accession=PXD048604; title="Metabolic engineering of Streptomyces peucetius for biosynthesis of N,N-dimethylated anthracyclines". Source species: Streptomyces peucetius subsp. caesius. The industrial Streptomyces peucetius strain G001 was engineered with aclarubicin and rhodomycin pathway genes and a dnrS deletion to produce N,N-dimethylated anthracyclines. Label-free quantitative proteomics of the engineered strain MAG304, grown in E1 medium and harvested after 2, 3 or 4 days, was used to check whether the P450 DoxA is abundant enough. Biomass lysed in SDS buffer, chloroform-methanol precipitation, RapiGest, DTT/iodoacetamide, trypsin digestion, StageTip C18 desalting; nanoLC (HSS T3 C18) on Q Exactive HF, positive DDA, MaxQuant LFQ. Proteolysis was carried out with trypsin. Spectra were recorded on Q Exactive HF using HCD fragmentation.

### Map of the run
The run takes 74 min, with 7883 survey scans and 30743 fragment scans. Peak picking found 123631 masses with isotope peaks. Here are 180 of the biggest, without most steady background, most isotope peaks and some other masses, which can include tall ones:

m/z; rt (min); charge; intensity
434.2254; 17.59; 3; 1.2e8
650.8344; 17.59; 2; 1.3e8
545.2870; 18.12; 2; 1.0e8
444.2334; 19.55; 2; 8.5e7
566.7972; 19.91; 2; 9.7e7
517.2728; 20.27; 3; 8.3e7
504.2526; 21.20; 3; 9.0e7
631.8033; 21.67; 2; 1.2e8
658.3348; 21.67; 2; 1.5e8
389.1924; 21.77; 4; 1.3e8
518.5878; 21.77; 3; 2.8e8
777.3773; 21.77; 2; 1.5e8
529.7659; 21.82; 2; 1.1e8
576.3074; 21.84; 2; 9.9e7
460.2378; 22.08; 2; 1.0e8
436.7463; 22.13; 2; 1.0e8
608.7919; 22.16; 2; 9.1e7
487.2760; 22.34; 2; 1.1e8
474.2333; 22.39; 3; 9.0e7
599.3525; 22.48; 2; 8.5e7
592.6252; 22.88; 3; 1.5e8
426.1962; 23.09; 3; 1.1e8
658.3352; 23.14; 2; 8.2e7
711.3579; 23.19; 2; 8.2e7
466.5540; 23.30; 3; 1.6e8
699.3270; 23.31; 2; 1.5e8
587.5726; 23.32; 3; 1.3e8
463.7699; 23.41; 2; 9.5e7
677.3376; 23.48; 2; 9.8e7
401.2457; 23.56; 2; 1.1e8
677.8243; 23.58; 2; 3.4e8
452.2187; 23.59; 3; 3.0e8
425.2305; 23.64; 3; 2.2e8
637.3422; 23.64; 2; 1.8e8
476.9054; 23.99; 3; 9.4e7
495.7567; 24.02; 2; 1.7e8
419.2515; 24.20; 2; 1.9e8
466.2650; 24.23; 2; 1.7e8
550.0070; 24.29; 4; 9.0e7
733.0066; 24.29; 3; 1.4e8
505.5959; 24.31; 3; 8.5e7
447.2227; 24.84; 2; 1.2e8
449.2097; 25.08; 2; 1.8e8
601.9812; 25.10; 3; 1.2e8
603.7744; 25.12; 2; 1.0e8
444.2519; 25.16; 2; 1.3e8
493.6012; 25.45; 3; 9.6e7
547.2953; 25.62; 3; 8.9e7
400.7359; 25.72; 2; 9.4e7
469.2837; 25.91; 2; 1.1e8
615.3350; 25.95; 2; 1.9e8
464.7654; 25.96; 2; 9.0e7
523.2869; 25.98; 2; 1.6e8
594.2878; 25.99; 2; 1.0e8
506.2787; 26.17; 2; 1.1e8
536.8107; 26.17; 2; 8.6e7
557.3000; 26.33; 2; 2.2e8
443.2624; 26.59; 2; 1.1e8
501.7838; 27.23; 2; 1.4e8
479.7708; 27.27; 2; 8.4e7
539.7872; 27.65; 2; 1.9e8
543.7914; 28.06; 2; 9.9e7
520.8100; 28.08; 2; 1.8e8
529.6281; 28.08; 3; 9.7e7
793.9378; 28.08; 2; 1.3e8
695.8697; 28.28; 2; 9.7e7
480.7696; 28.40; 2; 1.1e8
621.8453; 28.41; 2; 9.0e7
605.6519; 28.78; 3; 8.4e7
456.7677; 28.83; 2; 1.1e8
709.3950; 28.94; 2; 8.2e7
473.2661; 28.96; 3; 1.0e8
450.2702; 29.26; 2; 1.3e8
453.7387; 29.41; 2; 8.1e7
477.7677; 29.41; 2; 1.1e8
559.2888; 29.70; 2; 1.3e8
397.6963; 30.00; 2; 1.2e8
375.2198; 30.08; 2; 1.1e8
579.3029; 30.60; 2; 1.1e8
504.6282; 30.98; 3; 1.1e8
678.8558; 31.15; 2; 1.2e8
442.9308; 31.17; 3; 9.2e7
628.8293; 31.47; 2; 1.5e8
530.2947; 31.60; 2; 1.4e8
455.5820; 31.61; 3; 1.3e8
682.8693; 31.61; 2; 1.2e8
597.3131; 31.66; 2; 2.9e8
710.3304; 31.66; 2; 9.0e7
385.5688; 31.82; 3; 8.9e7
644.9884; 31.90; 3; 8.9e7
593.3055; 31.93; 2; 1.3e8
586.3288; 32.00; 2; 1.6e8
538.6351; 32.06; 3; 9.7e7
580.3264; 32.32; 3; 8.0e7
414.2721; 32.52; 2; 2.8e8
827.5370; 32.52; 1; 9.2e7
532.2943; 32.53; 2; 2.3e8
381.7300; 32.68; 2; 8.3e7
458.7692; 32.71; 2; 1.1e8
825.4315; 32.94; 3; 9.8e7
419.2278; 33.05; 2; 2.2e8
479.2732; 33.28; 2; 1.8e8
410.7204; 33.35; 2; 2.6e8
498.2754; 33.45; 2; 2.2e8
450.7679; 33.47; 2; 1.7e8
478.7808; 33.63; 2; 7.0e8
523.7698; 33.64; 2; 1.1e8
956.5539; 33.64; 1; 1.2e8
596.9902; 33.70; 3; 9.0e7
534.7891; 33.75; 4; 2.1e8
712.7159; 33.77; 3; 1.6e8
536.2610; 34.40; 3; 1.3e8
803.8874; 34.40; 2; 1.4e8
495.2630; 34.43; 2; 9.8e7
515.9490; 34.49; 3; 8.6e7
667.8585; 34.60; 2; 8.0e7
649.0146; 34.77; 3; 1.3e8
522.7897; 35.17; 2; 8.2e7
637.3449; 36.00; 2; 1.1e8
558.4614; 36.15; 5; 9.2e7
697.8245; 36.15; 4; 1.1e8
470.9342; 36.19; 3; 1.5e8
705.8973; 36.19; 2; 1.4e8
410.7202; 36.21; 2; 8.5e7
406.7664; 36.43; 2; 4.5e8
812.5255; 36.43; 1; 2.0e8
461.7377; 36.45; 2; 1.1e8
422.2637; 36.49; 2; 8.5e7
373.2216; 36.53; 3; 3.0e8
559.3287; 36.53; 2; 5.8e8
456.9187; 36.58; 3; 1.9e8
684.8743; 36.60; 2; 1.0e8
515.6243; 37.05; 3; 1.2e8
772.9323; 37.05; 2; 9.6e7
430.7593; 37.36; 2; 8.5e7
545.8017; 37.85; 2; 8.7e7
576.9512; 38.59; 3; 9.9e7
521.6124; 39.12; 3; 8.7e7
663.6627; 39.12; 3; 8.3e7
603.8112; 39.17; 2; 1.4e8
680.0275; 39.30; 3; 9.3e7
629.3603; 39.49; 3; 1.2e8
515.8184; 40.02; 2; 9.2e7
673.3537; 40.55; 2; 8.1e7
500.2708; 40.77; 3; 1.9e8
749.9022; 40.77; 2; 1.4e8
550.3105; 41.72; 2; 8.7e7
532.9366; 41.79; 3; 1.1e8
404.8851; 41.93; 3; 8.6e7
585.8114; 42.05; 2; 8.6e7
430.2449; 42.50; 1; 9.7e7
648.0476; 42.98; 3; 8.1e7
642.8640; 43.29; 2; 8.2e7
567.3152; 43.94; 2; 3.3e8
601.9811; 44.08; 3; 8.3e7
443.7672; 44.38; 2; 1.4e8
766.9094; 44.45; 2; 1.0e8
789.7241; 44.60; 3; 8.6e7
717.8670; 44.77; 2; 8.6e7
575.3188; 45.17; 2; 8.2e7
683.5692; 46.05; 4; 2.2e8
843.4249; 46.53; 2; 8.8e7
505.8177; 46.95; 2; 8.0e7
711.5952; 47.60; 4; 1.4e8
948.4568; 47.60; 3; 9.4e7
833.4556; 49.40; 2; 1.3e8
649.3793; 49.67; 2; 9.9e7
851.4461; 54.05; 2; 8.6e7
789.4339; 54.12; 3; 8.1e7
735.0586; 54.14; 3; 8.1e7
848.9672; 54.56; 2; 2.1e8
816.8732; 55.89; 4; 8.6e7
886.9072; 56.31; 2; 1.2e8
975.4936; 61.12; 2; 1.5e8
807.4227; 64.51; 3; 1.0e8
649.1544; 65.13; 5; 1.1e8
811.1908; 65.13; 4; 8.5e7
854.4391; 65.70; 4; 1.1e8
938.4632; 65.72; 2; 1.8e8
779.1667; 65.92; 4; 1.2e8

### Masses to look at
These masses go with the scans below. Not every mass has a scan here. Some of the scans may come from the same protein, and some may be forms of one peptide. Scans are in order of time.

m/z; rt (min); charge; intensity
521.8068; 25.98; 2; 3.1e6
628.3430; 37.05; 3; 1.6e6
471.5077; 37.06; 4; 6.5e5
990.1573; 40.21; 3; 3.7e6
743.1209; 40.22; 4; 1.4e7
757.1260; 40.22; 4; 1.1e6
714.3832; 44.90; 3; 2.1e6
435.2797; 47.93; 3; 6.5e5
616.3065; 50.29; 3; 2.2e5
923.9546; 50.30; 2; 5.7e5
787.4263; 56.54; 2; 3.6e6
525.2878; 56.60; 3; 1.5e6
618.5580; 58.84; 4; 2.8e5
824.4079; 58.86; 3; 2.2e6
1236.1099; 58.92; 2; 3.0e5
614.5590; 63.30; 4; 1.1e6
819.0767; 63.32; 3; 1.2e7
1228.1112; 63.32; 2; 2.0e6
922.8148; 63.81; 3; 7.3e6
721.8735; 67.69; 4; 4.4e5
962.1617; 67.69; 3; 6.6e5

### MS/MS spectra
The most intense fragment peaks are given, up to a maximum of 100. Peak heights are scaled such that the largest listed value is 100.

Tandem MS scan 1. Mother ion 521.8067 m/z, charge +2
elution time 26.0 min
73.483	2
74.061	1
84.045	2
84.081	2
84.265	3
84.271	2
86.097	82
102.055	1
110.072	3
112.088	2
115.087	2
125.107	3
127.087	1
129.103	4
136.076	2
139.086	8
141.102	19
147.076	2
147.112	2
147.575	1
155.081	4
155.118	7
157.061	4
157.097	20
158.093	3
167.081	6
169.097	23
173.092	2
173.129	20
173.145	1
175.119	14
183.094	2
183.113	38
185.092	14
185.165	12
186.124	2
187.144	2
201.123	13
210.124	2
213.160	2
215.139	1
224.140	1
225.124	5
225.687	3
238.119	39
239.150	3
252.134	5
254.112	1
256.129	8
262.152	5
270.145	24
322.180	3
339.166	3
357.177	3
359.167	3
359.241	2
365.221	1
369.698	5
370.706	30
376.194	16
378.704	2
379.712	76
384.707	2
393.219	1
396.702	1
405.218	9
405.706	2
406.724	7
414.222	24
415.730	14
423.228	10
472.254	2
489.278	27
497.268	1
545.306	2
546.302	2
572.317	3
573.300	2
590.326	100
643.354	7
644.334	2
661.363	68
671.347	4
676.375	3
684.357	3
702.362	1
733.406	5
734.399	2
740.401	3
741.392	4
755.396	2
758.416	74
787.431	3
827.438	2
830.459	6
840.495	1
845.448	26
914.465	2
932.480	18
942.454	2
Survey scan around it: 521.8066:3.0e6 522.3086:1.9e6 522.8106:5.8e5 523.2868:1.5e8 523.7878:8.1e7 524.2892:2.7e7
Possible peptides: {"VREIGEALR": 0.85}
Ion assignments: 84.045 -> imm E-H2O, 86.097 -> imm L/I, 102.055 -> imm E, 112.088 -> imm R-NH3, 158.093 -> y1-NH3, 175.119 -> y1, 239.150 -> b2-NH3, 359.241 -> y3, 369.698 -> b7-NH3++, 545.306 -> y5, 684.357 -> b6, 755.396 -> b7, 787.431 -> y7

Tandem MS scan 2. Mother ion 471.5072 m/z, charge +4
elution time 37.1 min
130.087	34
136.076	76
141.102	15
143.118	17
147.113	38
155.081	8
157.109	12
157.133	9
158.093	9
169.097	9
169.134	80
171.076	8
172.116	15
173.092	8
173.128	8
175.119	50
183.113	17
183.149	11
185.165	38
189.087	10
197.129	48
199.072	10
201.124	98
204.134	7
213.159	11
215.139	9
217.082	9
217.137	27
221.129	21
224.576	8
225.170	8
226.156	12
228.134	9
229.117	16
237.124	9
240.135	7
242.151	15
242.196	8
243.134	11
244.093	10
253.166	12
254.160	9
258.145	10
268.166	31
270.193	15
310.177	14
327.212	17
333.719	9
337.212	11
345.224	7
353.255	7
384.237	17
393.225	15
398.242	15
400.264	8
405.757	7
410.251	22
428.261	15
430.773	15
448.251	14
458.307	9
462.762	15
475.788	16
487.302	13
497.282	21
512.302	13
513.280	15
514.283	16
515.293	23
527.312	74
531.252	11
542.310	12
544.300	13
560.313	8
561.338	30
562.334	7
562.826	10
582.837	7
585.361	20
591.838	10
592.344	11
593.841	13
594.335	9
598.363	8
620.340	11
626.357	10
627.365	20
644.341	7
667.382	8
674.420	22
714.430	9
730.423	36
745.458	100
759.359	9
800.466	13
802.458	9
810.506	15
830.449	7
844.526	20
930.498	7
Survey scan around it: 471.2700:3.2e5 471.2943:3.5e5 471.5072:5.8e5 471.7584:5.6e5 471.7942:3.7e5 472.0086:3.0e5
Possible peptides: {"RIGTSEDTYIRPLAYK": 0.99}
Ion assignments: 130.087 -> y1-NH3, 136.076 -> imm Y, 147.113 -> y1, 242.196 -> a2, 253.166 -> b2-NH3, 270.193 -> b2, 310.177 -> y2, 327.212 -> b3, 400.264 -> a4, 410.251 -> b4-H2O, 428.261 -> b4, 430.773 -> y7++, 487.302 -> a5, 497.282 -> b5-H2O, 512.302 -> y8++, 515.293 -> b5, 562.826 -> y9++, 620.340 -> y10++, 644.341 -> b6, 730.423 -> y6-NH3, 759.359 -> b7

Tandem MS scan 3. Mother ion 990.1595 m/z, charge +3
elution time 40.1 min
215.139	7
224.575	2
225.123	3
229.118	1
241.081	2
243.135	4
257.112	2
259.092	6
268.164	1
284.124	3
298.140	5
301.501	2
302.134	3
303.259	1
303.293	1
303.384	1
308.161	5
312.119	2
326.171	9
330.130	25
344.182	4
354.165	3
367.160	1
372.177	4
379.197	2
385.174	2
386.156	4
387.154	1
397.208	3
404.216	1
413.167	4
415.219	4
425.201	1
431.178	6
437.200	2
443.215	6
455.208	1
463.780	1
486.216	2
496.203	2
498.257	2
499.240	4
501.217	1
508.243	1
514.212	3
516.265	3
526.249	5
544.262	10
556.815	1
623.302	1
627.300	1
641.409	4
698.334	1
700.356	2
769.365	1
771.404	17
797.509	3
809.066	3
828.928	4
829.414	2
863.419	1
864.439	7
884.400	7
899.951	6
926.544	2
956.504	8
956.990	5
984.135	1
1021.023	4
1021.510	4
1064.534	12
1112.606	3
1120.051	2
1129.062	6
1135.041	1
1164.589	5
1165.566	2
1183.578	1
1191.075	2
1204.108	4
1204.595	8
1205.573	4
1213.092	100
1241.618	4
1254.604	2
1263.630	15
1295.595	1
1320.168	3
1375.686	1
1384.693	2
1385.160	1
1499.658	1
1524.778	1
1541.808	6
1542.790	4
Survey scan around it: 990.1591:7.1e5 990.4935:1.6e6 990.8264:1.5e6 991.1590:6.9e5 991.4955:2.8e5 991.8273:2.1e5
Possible peptides: {"AEELTPAESELAADAAGTEGEERPIKQR": 0.99}
Ion assignments: 215.139 -> int. LT, 225.123 -> int. EL-H2O, 241.081 -> int. EE-H2O, 243.135 -> int. EL, 259.092 -> int. EE, 298.140 -> int. PAE, 302.134 -> a3, 312.119 -> b3-H2O, 326.171 -> int. ELT-H2O, 330.130 -> b3, 344.182 -> int. ELT, 354.165 -> int. EEL-H2O, 372.177 -> int. EEL, 385.174 -> int. PAES, 415.219 -> a4, 425.201 -> b4-H2O, 443.215 -> b4, 463.780 -> y7++, 514.212 -> int. PAESE, 516.265 -> a5, 526.249 -> b5-H2O, 544.262 -> b5, 556.815 -> y9++, 623.302 -> b6-H2O, 627.300 -> int. PAESEL, 641.409 -> y5, 700.356 -> y12++, 771.404 -> y14++, 797.509 -> y6, 828.928 -> y15++, 864.439 -> y16++, 899.951 -> y17++, 926.544 -> y7, 956.504 -> y18++, 984.135 -> p-H2O+++, 1021.023 -> y19++, 1064.534 -> y20++, 1112.606 -> y9, 1120.051 -> y21-H2O++, 1129.062 -> y21++, 1164.589 -> y22++, 1204.108 -> y23-H2O++, 1204.595 -> y23-NH3++, 1213.092 -> y23++, 1254.604 -> y24-H2O++, 1263.630 -> y24++, 1320.168 -> y25++, 1375.686 -> y26-H2O++, 1384.693 -> y26++, 1524.778 -> y14-NH3, 1541.808 -> y14

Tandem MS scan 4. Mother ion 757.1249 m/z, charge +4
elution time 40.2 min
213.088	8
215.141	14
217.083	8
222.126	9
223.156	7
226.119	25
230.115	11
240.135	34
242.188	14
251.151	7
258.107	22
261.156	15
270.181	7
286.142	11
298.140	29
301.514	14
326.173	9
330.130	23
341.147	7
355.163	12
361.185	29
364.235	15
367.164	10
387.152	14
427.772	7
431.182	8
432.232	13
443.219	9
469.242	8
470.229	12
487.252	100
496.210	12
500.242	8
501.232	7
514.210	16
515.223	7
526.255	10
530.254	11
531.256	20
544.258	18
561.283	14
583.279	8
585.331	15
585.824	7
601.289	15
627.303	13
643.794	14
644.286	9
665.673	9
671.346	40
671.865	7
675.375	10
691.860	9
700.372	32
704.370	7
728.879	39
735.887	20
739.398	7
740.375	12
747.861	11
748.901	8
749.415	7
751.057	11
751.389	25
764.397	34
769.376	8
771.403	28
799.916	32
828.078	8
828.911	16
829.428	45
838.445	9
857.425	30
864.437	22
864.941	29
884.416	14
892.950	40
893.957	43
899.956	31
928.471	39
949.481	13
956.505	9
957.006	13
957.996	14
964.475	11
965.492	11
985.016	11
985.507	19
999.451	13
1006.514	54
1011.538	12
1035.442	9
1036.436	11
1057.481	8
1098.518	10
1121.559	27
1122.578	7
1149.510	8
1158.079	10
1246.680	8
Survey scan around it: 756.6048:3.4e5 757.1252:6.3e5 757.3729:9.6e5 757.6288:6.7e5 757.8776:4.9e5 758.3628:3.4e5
Possible peptides: {"AEELTPAESELAADAAGTEGEERPIK[Carbamidomethyl]QR": 0.30}
Ion assignments: 230.115 -> int. AGT, 258.107 -> int. AAD, 298.140 -> int. PAE, 330.130 -> b3, 427.772 -> y6++, 443.219 -> b4, 526.255 -> b5-H2O, 544.258 -> b5, 585.331 -> y9++, 627.303 -> int. PAESEL, 691.860 -> y11-NH3++, 700.372 -> y11++, 728.879 -> y12++, 764.397 -> y13++, 799.916 -> y14++, 828.078 -> y23+++, 857.425 -> y15++, 892.950 -> y16++, 928.471 -> y17++, 985.016 -> y18++, 1057.481 -> b10

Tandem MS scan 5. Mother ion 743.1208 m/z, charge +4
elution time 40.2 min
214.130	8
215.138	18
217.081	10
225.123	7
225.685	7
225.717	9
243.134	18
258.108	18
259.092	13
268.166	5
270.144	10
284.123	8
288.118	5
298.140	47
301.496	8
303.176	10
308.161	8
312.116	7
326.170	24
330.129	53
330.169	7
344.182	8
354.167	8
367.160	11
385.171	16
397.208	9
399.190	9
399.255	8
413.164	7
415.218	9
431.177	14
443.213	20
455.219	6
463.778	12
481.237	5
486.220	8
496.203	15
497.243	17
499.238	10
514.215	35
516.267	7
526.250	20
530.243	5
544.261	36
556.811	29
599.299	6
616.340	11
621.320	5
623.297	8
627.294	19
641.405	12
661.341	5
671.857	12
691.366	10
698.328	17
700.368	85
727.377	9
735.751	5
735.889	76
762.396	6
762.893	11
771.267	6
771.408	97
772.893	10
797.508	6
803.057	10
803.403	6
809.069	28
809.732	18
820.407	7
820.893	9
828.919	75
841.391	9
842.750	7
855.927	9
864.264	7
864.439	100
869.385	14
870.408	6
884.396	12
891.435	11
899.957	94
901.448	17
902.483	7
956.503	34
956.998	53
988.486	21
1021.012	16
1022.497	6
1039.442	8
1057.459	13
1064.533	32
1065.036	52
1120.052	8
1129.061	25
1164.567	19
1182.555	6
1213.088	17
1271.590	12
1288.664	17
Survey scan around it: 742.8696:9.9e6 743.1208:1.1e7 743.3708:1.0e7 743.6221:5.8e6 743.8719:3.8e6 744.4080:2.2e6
Possible peptides: {"AEELTPAESELAADAAGTEGEERPIKQR picked at isotope +1": 0.99}
Ion assignments: 215.138 -> int. LT, 217.081 -> int. ES, 225.123 -> int. EL-H2O, 243.134 -> int. EL, 258.108 -> int. AAD, 259.092 -> int. EE, 270.144 -> int. TPA, 288.118 -> int. AES, 298.140 -> int. PAE, 303.176 -> y2, 312.116 -> b3-H2O, 326.170 -> int. ELT-H2O, 330.129 -> b3, 344.182 -> int. ELT, 385.171 -> int. PAES, 399.255 -> y6++, 415.218 -> a4, 443.213 -> b4, 463.778 -> y7++, 514.215 -> int. PAESE, 516.267 -> a5, 526.250 -> b5-H2O, 544.261 -> b5, 556.811 -> y9++, 623.297 -> b6-H2O, 627.294 -> int. PAESEL, 641.405 -> y5, 671.857 -> y11++, 691.366 -> y12-H2O++, 700.368 -> y12++, 727.377 -> y13-NH3++, 735.889 -> y13++, 762.396 -> y14-H2O++, 762.893 -> y14-NH3++, 771.408 -> y14++, 797.508 -> y6, 809.069 -> y23+++, 820.407 -> y15-NH3++, 828.919 -> y15++, 841.391 -> b8, 842.750 -> y24+++, 855.927 -> y16-NH3++, 864.439 -> y16++, 891.435 -> y17-NH3++, 899.957 -> y17++, 956.503 -> y18++, 956.998 -> y18++ isotope, 1021.012 -> y19++, 1039.442 -> b10-H2O, 1057.459 -> b10, 1064.533 -> y20++, 1065.036 -> y20++ isotope, 1120.052 -> y21-H2O++, 1129.061 -> y21++, 1164.567 -> y22++, 1213.088 -> y23++

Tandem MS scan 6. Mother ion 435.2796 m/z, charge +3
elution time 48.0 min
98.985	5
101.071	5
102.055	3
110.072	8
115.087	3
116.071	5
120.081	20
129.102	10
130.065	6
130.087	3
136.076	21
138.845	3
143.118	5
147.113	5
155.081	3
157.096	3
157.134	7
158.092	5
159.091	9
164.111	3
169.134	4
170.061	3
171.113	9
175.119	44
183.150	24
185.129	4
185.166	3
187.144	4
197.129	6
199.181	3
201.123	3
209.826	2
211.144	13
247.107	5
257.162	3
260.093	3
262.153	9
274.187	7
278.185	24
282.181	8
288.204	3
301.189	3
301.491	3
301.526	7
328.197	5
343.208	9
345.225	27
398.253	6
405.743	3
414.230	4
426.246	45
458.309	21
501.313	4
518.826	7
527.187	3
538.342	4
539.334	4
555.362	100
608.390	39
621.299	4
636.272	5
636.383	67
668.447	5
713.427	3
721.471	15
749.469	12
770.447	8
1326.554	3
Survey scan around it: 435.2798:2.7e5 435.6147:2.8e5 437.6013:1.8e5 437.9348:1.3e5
Possible peptides: {"RTPAPLLPLAVR": 0.99}
Ion assignments: 143.118 -> int. AV-CO, 157.134 -> int. LA-CO, 158.092 -> y1-NH3, 171.113 -> int. AV, 175.119 -> y1, 183.150 -> int. PL-CO, 185.129 -> int. LA, 211.144 -> int. PL, 257.162 -> y2-NH3, 262.153 -> b5++, 274.187 -> y2, 278.185 -> y5++, 282.181 -> int. APL, 328.197 -> y3-NH3, 345.225 -> y3, 398.253 -> a4, 426.246 -> b4, 458.309 -> y4, 555.362 -> y5, 608.390 -> a6, 636.383 -> b6, 668.447 -> y6, 721.471 -> a7, 749.469 -> b7

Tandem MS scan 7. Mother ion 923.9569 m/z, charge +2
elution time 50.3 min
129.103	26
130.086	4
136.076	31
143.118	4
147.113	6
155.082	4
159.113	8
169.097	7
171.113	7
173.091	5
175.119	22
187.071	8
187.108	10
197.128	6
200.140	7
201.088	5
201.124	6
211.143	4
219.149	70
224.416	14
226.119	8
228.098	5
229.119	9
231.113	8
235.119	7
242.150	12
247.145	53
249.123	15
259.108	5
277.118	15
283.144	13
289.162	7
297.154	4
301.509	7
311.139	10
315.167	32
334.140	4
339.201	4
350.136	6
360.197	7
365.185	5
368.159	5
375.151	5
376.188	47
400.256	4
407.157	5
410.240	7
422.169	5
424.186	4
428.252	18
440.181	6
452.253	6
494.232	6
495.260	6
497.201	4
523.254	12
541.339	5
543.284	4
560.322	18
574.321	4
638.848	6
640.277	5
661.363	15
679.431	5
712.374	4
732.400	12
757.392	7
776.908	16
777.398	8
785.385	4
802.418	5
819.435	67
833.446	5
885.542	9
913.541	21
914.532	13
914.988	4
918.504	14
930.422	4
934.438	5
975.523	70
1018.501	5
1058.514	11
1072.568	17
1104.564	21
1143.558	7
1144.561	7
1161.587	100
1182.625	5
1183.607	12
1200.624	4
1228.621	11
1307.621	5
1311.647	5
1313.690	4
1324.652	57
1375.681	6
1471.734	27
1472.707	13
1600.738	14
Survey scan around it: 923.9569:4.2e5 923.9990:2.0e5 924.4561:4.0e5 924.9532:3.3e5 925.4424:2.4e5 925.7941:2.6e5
Possible peptides: {"FVEFYGEGVSATSLANR": 0.99}
Ion assignments: 136.076 -> imm Y, 155.082 -> int. AT-H2O, 159.113 -> int. VS-CO, 169.097 -> int. VS-H2O, 173.091 -> int. AT, 175.119 -> y1, 187.071 -> int. GE, 187.108 -> int. VS, 201.124 -> int. SL, 219.149 -> a2, 229.119 -> int. VE, 247.145 -> b2, 249.123 -> int. EF-CO, 259.108 -> int. EF-H2O, 277.118 -> int. EF, 283.144 -> int. FY-CO, 289.162 -> y2, 311.139 -> int. FY, 315.167 -> int. GVSA, 350.136 -> int. YGE, 360.197 -> y3, 368.159 -> int. FYG, 376.188 -> b3, 407.157 -> int. YGEG, 422.169 -> int. EFY-H2O, 440.181 -> int. EFY, 495.260 -> a4, 497.201 -> int. EFYG, 523.254 -> b4, 543.284 -> y5-NH3, 560.322 -> y5, 661.363 -> y6, 732.400 -> y7, 819.435 -> y8, 918.504 -> y9, 975.523 -> y10, 1104.564 -> y11, 1144.561 -> y12-NH3, 1161.587 -> y12, 1307.621 -> y13-NH3, 1324.652 -> y13, 1471.734 -> y14

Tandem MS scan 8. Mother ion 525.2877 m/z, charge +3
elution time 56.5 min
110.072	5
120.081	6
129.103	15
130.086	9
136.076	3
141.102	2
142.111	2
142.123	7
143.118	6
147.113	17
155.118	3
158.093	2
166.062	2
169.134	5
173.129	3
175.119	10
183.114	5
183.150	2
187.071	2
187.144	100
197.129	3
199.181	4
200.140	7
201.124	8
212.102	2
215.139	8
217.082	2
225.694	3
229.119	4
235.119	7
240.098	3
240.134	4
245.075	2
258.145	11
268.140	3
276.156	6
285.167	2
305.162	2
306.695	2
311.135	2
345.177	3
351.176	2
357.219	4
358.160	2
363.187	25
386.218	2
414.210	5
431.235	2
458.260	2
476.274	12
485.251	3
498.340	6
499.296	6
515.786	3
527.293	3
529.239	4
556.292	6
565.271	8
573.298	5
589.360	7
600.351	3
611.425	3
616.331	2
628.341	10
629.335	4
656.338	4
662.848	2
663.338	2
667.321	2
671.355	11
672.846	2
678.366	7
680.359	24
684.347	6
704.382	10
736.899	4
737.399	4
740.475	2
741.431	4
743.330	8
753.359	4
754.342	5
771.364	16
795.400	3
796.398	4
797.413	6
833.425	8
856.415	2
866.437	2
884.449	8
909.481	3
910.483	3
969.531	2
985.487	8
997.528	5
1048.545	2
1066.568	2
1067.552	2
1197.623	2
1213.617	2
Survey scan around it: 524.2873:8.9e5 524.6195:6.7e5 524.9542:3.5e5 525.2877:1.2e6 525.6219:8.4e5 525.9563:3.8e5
Possible peptides: {"TIQREIEDILSEK": 0.99}
Ion assignments: 129.103 -> y1-H2O, 130.086 -> y1-NH3, 147.113 -> y1, 173.129 -> int. LS-CO, 183.114 -> int. LS-H2O, 187.144 -> a2, 197.129 -> b2-H2O, 201.124 -> int. LS, 215.139 -> b2, 217.082 -> int. SE, 229.119 -> int. DI, 245.075 -> int. ED, 258.145 -> y2-H2O, 276.156 -> y2, 285.167 -> int. QR, 345.177 -> y3-H2O, 358.160 -> int. IED, 363.187 -> y3, 414.210 -> int. QRE, 458.260 -> y4-H2O, 476.274 -> y4, 499.296 -> b4, 527.293 -> int. IQRE, 589.360 -> y5, 600.351 -> a5, 616.331 -> y10++, 628.341 -> b5, 671.355 -> y11-H2O++, 680.359 -> y11++, 704.382 -> y6, 736.899 -> y12++, 737.399 -> y12++ isotope, 741.431 -> b6, 833.425 -> y7, 985.487 -> b8

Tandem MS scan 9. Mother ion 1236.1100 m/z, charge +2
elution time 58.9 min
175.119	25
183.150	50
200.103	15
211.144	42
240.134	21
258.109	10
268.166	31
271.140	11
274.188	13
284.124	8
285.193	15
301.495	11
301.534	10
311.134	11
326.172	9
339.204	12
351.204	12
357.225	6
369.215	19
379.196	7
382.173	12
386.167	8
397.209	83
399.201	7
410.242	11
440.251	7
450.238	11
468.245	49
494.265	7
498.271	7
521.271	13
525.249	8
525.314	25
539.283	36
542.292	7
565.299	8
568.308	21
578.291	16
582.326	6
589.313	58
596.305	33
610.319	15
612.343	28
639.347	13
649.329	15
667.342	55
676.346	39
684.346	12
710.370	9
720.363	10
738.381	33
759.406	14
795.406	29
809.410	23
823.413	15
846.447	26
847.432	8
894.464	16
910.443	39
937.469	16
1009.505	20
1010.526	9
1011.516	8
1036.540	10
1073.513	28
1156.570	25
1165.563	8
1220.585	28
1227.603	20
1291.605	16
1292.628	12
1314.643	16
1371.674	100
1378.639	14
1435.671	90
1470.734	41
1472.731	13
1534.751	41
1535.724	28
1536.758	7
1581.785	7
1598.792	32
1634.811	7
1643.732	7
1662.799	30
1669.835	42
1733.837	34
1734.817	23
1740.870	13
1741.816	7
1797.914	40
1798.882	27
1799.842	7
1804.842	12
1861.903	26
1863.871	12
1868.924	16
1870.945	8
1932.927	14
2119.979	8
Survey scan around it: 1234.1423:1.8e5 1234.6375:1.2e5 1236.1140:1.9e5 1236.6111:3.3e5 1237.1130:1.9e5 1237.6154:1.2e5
Possible peptides: {"AAPLGEAGAAQVGSAFYSFSPAM[Oxidation]VR": 0.99}
Ion assignments: 175.119 -> y1, 200.103 -> int. AGA, 240.134 -> b3, 258.109 -> int. GEA, 268.166 -> int. PLG, 271.140 -> int. AAQ, 274.188 -> y2, 339.204 -> int. APLG, 357.225 -> y3-CH4SO, 382.173 -> int. AFY, 397.209 -> int. PLGE, 410.242 -> b5, 468.245 -> int. PLGEA, 521.271 -> b6-H2O, 525.314 -> y5-CH4SO, 539.283 -> b6, 582.326 -> a7, 589.313 -> y5, 610.319 -> b7, 612.343 -> y6-CH4SO, 639.347 -> a8, 649.329 -> b8-H2O, 667.342 -> b8, 676.346 -> y6, 720.363 -> b9-H2O, 738.381 -> b9, 809.410 -> b10, 823.413 -> y7, 846.447 -> y8-CH4SO, 910.443 -> y8, 937.469 -> b11, 1009.505 -> y9-CH4SO, 1036.540 -> b12, 1073.513 -> y9, 1156.570 -> y23-NH3++, 1220.585 -> y10, 1227.603 -> p-NH3++, 1291.605 -> y11, 1314.643 -> y12-CH4SO, 1371.674 -> y13-CH4SO, 1378.639 -> y12, 1435.671 -> y13, 1470.734 -> y14-CH4SO, 1534.751 -> y14, 1598.792 -> y15-CH4SO, 1662.799 -> y15, 1669.835 -> y16-CH4SO, 1733.837 -> y16, 1740.870 -> y17-CH4SO, 1861.903 -> y18, 1868.924 -> y19-CH4SO, 1932.927 -> y19

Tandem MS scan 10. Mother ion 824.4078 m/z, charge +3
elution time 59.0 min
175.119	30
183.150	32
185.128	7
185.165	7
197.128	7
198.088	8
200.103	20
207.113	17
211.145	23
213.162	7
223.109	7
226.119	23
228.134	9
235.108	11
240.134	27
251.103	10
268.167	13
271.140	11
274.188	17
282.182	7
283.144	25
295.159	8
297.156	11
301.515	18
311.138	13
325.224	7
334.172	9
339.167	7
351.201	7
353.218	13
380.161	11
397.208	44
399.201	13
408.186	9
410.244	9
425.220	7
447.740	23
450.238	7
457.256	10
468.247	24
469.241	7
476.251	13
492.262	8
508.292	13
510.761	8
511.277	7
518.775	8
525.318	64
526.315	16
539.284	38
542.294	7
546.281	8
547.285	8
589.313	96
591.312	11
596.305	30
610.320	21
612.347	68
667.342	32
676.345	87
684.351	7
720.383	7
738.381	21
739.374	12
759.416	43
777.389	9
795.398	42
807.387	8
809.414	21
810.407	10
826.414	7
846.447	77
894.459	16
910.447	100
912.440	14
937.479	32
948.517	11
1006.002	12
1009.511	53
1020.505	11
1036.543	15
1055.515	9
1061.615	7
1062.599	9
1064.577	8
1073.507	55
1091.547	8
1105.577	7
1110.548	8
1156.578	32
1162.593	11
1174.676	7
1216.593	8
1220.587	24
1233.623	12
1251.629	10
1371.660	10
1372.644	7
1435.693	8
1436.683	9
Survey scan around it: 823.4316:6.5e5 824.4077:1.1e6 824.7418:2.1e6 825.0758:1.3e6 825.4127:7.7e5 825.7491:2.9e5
The same neutral mass as scan 9, in a different charge state and at about the same time. Recurring here: scan 9's y1, y2, y5, y6, y8, y9, y10 and y13.
Possible peptides: {"AAPLGEAGAAQVGSAFYSFSPAM[Oxidation]VR": 0.99}
Ion assignments: 175.119 -> y1, 200.103 -> int. AGA, 240.134 -> b3, 268.167 -> int. PLG, 271.140 -> int. AAQ, 274.188 -> y2, 282.182 -> int. APL, 295.159 -> y5++, 325.224 -> a4, 353.218 -> b4, 397.208 -> int. PLGE, 410.244 -> b5, 468.247 -> int. PLGEA, 492.262 -> y4, 525.318 -> y5-CH4SO, 539.284 -> b6, 589.313 -> y5, 610.320 -> b7, 612.347 -> y6-CH4SO, 667.342 -> b8, 676.345 -> y6, 738.381 -> b9, 759.416 -> y7-CH4SO, 809.414 -> b10, 846.447 -> y8-CH4SO, 910.447 -> y8, 937.479 -> b11, 1009.511 -> y9-CH4SO, 1036.543 -> b12, 1055.515 -> y9-H2O, 1073.507 -> y9, 1156.578 -> y10-CH4SO, 1162.593 -> b14-H2O, 1220.587 -> y10, 1233.623 -> b15-H2O, 1251.629 -> b15, 1435.693 -> y13

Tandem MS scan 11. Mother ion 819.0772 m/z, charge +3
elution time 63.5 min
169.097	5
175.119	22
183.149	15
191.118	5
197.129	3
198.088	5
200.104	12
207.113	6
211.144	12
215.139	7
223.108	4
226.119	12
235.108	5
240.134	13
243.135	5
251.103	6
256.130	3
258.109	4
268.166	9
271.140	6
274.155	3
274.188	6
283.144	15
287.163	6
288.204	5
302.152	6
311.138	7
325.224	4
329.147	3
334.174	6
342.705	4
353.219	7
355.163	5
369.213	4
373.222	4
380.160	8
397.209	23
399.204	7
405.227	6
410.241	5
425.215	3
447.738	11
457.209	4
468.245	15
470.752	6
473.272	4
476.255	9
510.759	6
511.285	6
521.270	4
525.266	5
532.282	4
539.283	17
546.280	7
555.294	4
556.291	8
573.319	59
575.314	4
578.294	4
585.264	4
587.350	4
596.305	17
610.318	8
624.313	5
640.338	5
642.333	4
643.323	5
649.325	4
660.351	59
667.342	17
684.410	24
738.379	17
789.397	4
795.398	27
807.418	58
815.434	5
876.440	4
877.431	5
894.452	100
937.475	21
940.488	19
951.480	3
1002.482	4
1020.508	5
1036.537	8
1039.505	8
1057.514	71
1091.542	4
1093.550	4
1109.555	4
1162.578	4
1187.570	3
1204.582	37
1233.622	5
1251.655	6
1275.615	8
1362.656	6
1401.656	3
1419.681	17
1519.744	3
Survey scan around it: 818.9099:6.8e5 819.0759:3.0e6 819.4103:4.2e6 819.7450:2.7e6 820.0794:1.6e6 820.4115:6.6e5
Relative to scan 10, the neutral mass is about 15.99 Da lighter. Recurring here: scan 10's b6, b7, b8, b9, b11, b12, y1 and y2. Moved by the same mass, divided by the ion's charge: scan 10's y5 to 573.319, y5++ to 287.163, y6 to 660.351, y8 to 894.452, y9 to 1057.514.
Possible peptides: {"AAPLGEAGAAQVGSAFYSFSPAMVR": 0.99}
Ion assignments: 169.097 -> int. AP, 175.119 -> y1, 183.149 -> int. PL-CO, 200.104 -> int. AQ, 207.113 -> int. SF-CO, 211.144 -> int. PL, 223.108 -> int. YS-CO, 235.108 -> int. SF, 240.134 -> b3, 251.103 -> int. YS, 256.130 -> int. SPA, 258.109 -> int. GEA, 268.166 -> int. PLG, 271.140 -> int. AAQ, 274.188 -> y2, 283.144 -> int. FY-CO, 287.163 -> y5++, 302.152 -> int. AMV, 311.138 -> int. FY, 325.224 -> a4, 329.147 -> int. EAGA, 353.219 -> b4, 397.209 -> int. PLGE, 399.204 -> int. PAMV, 405.227 -> y3, 410.241 -> b5, 468.245 -> int. PLGEA, 511.285 -> a6, 521.270 -> b6-H2O, 525.266 -> int. PLGEAG, 539.283 -> b6, 556.291 -> y5-NH3, 573.319 -> y5, 610.318 -> b7, 643.323 -> y6-NH3, 649.325 -> b8-H2O, 660.351 -> y6, 667.342 -> b8, 738.379 -> b9, 795.398 -> y24+++, 807.418 -> y7, 876.440 -> y8-H2O, 877.431 -> y8-NH3, 894.452 -> y8, 937.475 -> b11, 1036.537 -> b12, 1039.505 -> y9-H2O, 1057.514 -> y9, 1162.578 -> b14-H2O, 1204.582 -> y10, 1233.622 -> b15-H2O, 1275.615 -> y11, 1362.656 -> y12, 1401.656 -> y13-H2O, 1419.681 -> y13

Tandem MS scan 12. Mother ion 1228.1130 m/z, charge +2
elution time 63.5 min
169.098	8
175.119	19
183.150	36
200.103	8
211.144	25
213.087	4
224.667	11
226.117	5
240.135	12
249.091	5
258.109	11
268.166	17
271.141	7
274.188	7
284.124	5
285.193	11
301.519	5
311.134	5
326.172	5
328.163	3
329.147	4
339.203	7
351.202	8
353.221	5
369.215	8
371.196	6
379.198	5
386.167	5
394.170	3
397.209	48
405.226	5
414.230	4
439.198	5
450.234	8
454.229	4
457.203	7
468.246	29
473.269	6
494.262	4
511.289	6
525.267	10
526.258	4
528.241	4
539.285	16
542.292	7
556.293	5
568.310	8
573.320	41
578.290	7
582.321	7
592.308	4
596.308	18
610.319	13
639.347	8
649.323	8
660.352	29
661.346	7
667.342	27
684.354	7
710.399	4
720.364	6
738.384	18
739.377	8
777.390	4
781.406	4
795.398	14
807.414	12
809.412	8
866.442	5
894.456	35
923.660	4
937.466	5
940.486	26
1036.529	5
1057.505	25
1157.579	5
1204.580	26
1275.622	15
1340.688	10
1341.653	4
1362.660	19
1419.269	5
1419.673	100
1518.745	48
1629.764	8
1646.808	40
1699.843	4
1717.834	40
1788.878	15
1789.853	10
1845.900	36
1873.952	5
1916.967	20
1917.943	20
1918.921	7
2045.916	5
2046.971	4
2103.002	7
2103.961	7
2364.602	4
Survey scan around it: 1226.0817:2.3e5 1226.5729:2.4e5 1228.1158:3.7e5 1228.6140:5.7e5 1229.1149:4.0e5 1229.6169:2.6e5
Same neutral mass as scan 11, at another charge and at about the same time. Shared peaks include that scan's y6, y7, y8, y9, y10, y11, y12 and y13.
Possible peptides: {"AAPLGEAGAAQVGSAFYSFSPAMVR": 0.99}
Ion assignments: 169.098 -> int. AP, 175.119 -> y1, 183.150 -> int. PL-CO, 200.103 -> int. AQ, 211.144 -> int. PL, 240.135 -> b3, 258.109 -> int. GEA, 268.166 -> int. PLG, 271.141 -> int. AAQ, 274.188 -> y2, 328.163 -> int. GAAQ, 329.147 -> int. EAGA, 339.203 -> int. APLG, 353.221 -> b4, 371.196 -> int. LGEA, 397.209 -> int. PLGE, 405.226 -> y3, 468.246 -> int. PLGEA, 511.289 -> a6, 525.267 -> int. PLGEAG, 539.285 -> b6, 556.293 -> y5-NH3, 573.320 -> y5, 592.308 -> b7-H2O, 610.319 -> b7, 639.347 -> a8, 649.323 -> b8-H2O, 660.352 -> y6, 667.342 -> b8, 720.364 -> b9-H2O, 738.384 -> b9, 807.414 -> y7, 809.412 -> b10, 894.456 -> y8, 937.466 -> b11, 1036.529 -> b12, 1057.505 -> y9, 1204.580 -> y10, 1275.622 -> y11, 1362.660 -> y12, 1419.673 -> y13, 1518.745 -> y14, 1629.764 -> y15-NH3, 1646.808 -> y15, 1699.843 -> y16-H2O, 1717.834 -> y16, 1788.878 -> y17, 1845.900 -> y18, 1916.967 -> y19, 2103.002 -> y21

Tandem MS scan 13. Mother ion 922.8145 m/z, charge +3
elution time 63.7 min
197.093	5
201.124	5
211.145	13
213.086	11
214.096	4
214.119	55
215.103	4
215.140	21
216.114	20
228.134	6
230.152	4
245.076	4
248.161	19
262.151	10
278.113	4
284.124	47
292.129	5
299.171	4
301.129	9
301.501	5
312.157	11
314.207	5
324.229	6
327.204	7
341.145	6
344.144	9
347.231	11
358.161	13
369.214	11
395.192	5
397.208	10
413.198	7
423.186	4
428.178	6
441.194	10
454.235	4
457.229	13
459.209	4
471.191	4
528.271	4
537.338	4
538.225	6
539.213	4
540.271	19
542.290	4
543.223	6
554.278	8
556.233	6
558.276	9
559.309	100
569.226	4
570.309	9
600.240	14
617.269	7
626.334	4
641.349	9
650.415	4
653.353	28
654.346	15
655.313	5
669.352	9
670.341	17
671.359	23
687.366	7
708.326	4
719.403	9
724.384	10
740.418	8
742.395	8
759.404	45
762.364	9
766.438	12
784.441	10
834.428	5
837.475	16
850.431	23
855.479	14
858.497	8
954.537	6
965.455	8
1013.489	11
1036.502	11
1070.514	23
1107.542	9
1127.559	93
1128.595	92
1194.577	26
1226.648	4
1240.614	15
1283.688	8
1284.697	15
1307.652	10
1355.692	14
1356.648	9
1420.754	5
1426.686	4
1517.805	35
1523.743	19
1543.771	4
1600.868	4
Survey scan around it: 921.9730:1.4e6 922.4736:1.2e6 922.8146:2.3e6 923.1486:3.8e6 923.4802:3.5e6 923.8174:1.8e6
Possible peptides: not identified
Several fragments fit a peptide of similar m/z: VNIPLLSAAMDKVTESR (2+), giving 214.119 -> b2, 262.151 -> y2, 327.204 -> b3, 537.338 -> b5, 719.403 -> y6, 834.428 -> y7, 1036.502 -> y9, 1107.542 -> y10, 1194.577 -> y11, 1420.754 -> y13, 1517.805 -> y14

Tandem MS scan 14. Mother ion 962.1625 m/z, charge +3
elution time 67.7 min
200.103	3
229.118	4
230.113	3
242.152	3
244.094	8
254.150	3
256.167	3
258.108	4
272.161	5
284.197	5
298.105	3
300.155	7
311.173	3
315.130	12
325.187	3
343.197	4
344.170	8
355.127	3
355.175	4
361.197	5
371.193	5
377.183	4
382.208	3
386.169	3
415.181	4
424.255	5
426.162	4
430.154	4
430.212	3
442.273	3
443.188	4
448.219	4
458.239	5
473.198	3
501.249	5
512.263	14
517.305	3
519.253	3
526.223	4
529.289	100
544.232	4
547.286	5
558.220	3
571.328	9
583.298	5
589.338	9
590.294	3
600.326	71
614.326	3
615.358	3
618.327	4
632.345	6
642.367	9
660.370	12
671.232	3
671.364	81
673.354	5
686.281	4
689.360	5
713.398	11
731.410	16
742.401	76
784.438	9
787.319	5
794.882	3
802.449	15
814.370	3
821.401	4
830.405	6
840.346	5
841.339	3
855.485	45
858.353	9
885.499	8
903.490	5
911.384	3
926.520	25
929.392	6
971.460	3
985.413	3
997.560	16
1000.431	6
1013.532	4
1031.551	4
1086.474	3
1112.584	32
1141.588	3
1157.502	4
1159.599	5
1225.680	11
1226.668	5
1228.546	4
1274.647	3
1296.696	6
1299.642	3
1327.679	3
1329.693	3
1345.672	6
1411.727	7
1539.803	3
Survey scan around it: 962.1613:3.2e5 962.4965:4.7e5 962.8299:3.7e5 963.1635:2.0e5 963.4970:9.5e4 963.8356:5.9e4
Possible peptides: {"AVIGTFAAATQQDAQDAIDAALAAAPAWR": 0.99}
Ion assignments: 200.103 -> int. AQ, 229.118 -> int. ID, 230.113 -> int. TQ, 244.094 -> int. QD, 254.150 -> int. IGT-H2O, 256.167 -> int. AAL, 258.108 -> int. DAA, 272.161 -> int. IGT, 284.197 -> b3, 300.155 -> int. DAI, 311.173 -> int. AAAP, 315.130 -> int. QDA, 344.170 -> y2-NH3, 355.175 -> int. PAW, 361.197 -> y2, 371.193 -> int. AIDA, 377.183 -> int. GTFA, 386.169 -> int. AQDA, 415.181 -> int. DAID, 424.255 -> b5-H2O, 430.154 -> int. DAQD, 442.273 -> b5, 443.188 -> int. QQDA, 473.198 -> int. TQQD, 512.263 -> y4-NH3, 529.289 -> y4, 571.328 -> b6-H2O, 583.298 -> y5-NH3, 589.338 -> b6, 600.326 -> y5, 642.367 -> b7-H2O, 660.370 -> b7, 671.364 -> y6, 713.398 -> b8-H2O, 731.410 -> b8, 742.401 -> y7, 784.438 -> b9-H2O, 802.449 -> b9, 855.485 -> y8, 885.499 -> b10-H2O, 903.490 -> b10, 926.520 -> y9, 997.560 -> y10, 1013.532 -> b11-H2O, 1031.551 -> b11, 1112.584 -> y11, 1141.588 -> b12-H2O, 1159.599 -> b12, 1225.680 -> y12, 1274.647 -> b13, 1296.696 -> y13, 1327.679 -> b14-H2O, 1345.672 -> b14, 1411.727 -> y14, 1539.803 -> y15

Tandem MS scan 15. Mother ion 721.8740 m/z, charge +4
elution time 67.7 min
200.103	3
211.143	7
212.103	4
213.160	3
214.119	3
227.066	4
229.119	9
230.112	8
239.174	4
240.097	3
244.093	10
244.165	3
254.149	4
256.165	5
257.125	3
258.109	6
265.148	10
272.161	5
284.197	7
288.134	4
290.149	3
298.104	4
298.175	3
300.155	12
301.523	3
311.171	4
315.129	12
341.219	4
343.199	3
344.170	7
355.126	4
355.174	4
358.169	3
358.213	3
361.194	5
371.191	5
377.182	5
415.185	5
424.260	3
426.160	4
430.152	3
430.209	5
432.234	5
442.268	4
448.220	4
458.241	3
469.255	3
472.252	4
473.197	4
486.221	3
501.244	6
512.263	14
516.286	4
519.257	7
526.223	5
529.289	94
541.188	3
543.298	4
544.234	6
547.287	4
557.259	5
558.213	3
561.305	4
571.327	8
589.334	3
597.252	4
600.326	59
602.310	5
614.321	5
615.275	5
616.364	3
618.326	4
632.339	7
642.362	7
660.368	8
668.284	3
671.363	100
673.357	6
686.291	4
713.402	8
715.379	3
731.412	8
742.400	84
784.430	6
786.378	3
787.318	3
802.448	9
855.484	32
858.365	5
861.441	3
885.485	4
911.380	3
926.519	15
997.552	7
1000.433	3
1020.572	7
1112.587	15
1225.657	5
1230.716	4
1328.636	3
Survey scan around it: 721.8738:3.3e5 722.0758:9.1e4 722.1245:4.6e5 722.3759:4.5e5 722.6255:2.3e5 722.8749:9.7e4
Same neutral mass as scan 14, in a different charge state and at about the same time. Recurring here: scan 14's y5, y6, y7, y8, y9, y10, y11 and y12.
Possible peptides: {"AVIGTFAAATQQDAQDAIDAALAAAPAWR": 0.99}
Ion assignments: 200.103 -> int. AQ, 212.103 -> int. TQ-H2O, 213.160 -> int. VI, 214.119 -> int. AAA, 229.119 -> int. ID, 230.112 -> int. TQ, 244.093 -> int. QD, 254.149 -> int. IGT-H2O, 256.165 -> int. AAL, 257.125 -> int. QQ, 258.109 -> int. DAA, 265.148 -> y4++, 272.161 -> int. IGT, 284.197 -> b3, 290.149 -> int. FAA, 300.155 -> int. DAI, 311.171 -> int. AAAP, 315.129 -> int. QDA, 341.219 -> b4, 344.170 -> y2-NH3, 355.174 -> int. PAW, 361.194 -> y2, 371.191 -> int. AIDA, 377.182 -> int. GTFA, 415.185 -> int. DAID, 424.260 -> b5-H2O, 432.234 -> y3, 442.268 -> b5, 473.197 -> int. TQQD, 512.263 -> y4-NH3, 529.289 -> y4, 571.327 -> b6-H2O, 589.334 -> b6, 600.326 -> y5, 642.362 -> b7-H2O, 660.368 -> b7, 671.363 -> y6, 713.402 -> b8-H2O, 731.412 -> b8, 742.400 -> y7, 784.430 -> b9-H2O, 802.448 -> b9, 855.484 -> y8, 885.485 -> b10-H2O, 926.519 -> y9, 997.552 -> y10, 1112.587 -> y11, 1225.657 -> y12, 1328.636 -> b14-NH3

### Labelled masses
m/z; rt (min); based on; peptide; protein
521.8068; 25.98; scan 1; VREIGEALR; -
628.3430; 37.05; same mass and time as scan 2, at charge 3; RIGTSEDTYIRPLAYK; -
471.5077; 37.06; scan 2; RIGTSEDTYIRPLAYK; -
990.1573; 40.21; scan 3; AEELTPAESELAADAAGTEGEERPIKQR; -
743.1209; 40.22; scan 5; AEELTPAESELAADAAGTEGEERPIKQR picked at isotope +1; -
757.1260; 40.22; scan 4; AEELTPAESELAADAAGTEGEERPIK[Carbamidomethyl]QR (only a guess); -
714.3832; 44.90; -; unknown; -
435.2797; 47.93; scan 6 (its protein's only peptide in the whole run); RTPAPLLPLAVR; Alpha/beta hydrolase (A0ABY6I634) (rests on one peptide)
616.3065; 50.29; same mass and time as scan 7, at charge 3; FVEFYGEGVSATSLANR; -
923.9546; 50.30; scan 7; FVEFYGEGVSATSLANR; -
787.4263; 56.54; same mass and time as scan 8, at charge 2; TIQREIEDILSEK; ATP-dependent Clp protease ATP-binding subunit (A0ABY6ICN5)
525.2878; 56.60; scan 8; TIQREIEDILSEK; ATP-dependent Clp protease ATP-binding subunit (A0ABY6ICN5)
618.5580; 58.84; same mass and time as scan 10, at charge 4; AAPLGEAGAAQVGSAFYSFSPAM[Oxidation]VR; -
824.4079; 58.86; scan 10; AAPLGEAGAAQVGSAFYSFSPAM[Oxidation]VR; -
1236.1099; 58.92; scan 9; AAPLGEAGAAQVGSAFYSFSPAM[Oxidation]VR; -
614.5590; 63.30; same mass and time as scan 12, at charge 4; AAPLGEAGAAQVGSAFYSFSPAMVR; -
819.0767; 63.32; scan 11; AAPLGEAGAAQVGSAFYSFSPAMVR; -
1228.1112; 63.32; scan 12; AAPLGEAGAAQVGSAFYSFSPAMVR; -
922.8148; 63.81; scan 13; unknown; -
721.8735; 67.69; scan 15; AVIGTFAAATQQDAQDAIDAALAAAPAWR; -
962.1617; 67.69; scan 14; AVIGTFAAATQQDAQDAIDAALAAAPAWR; -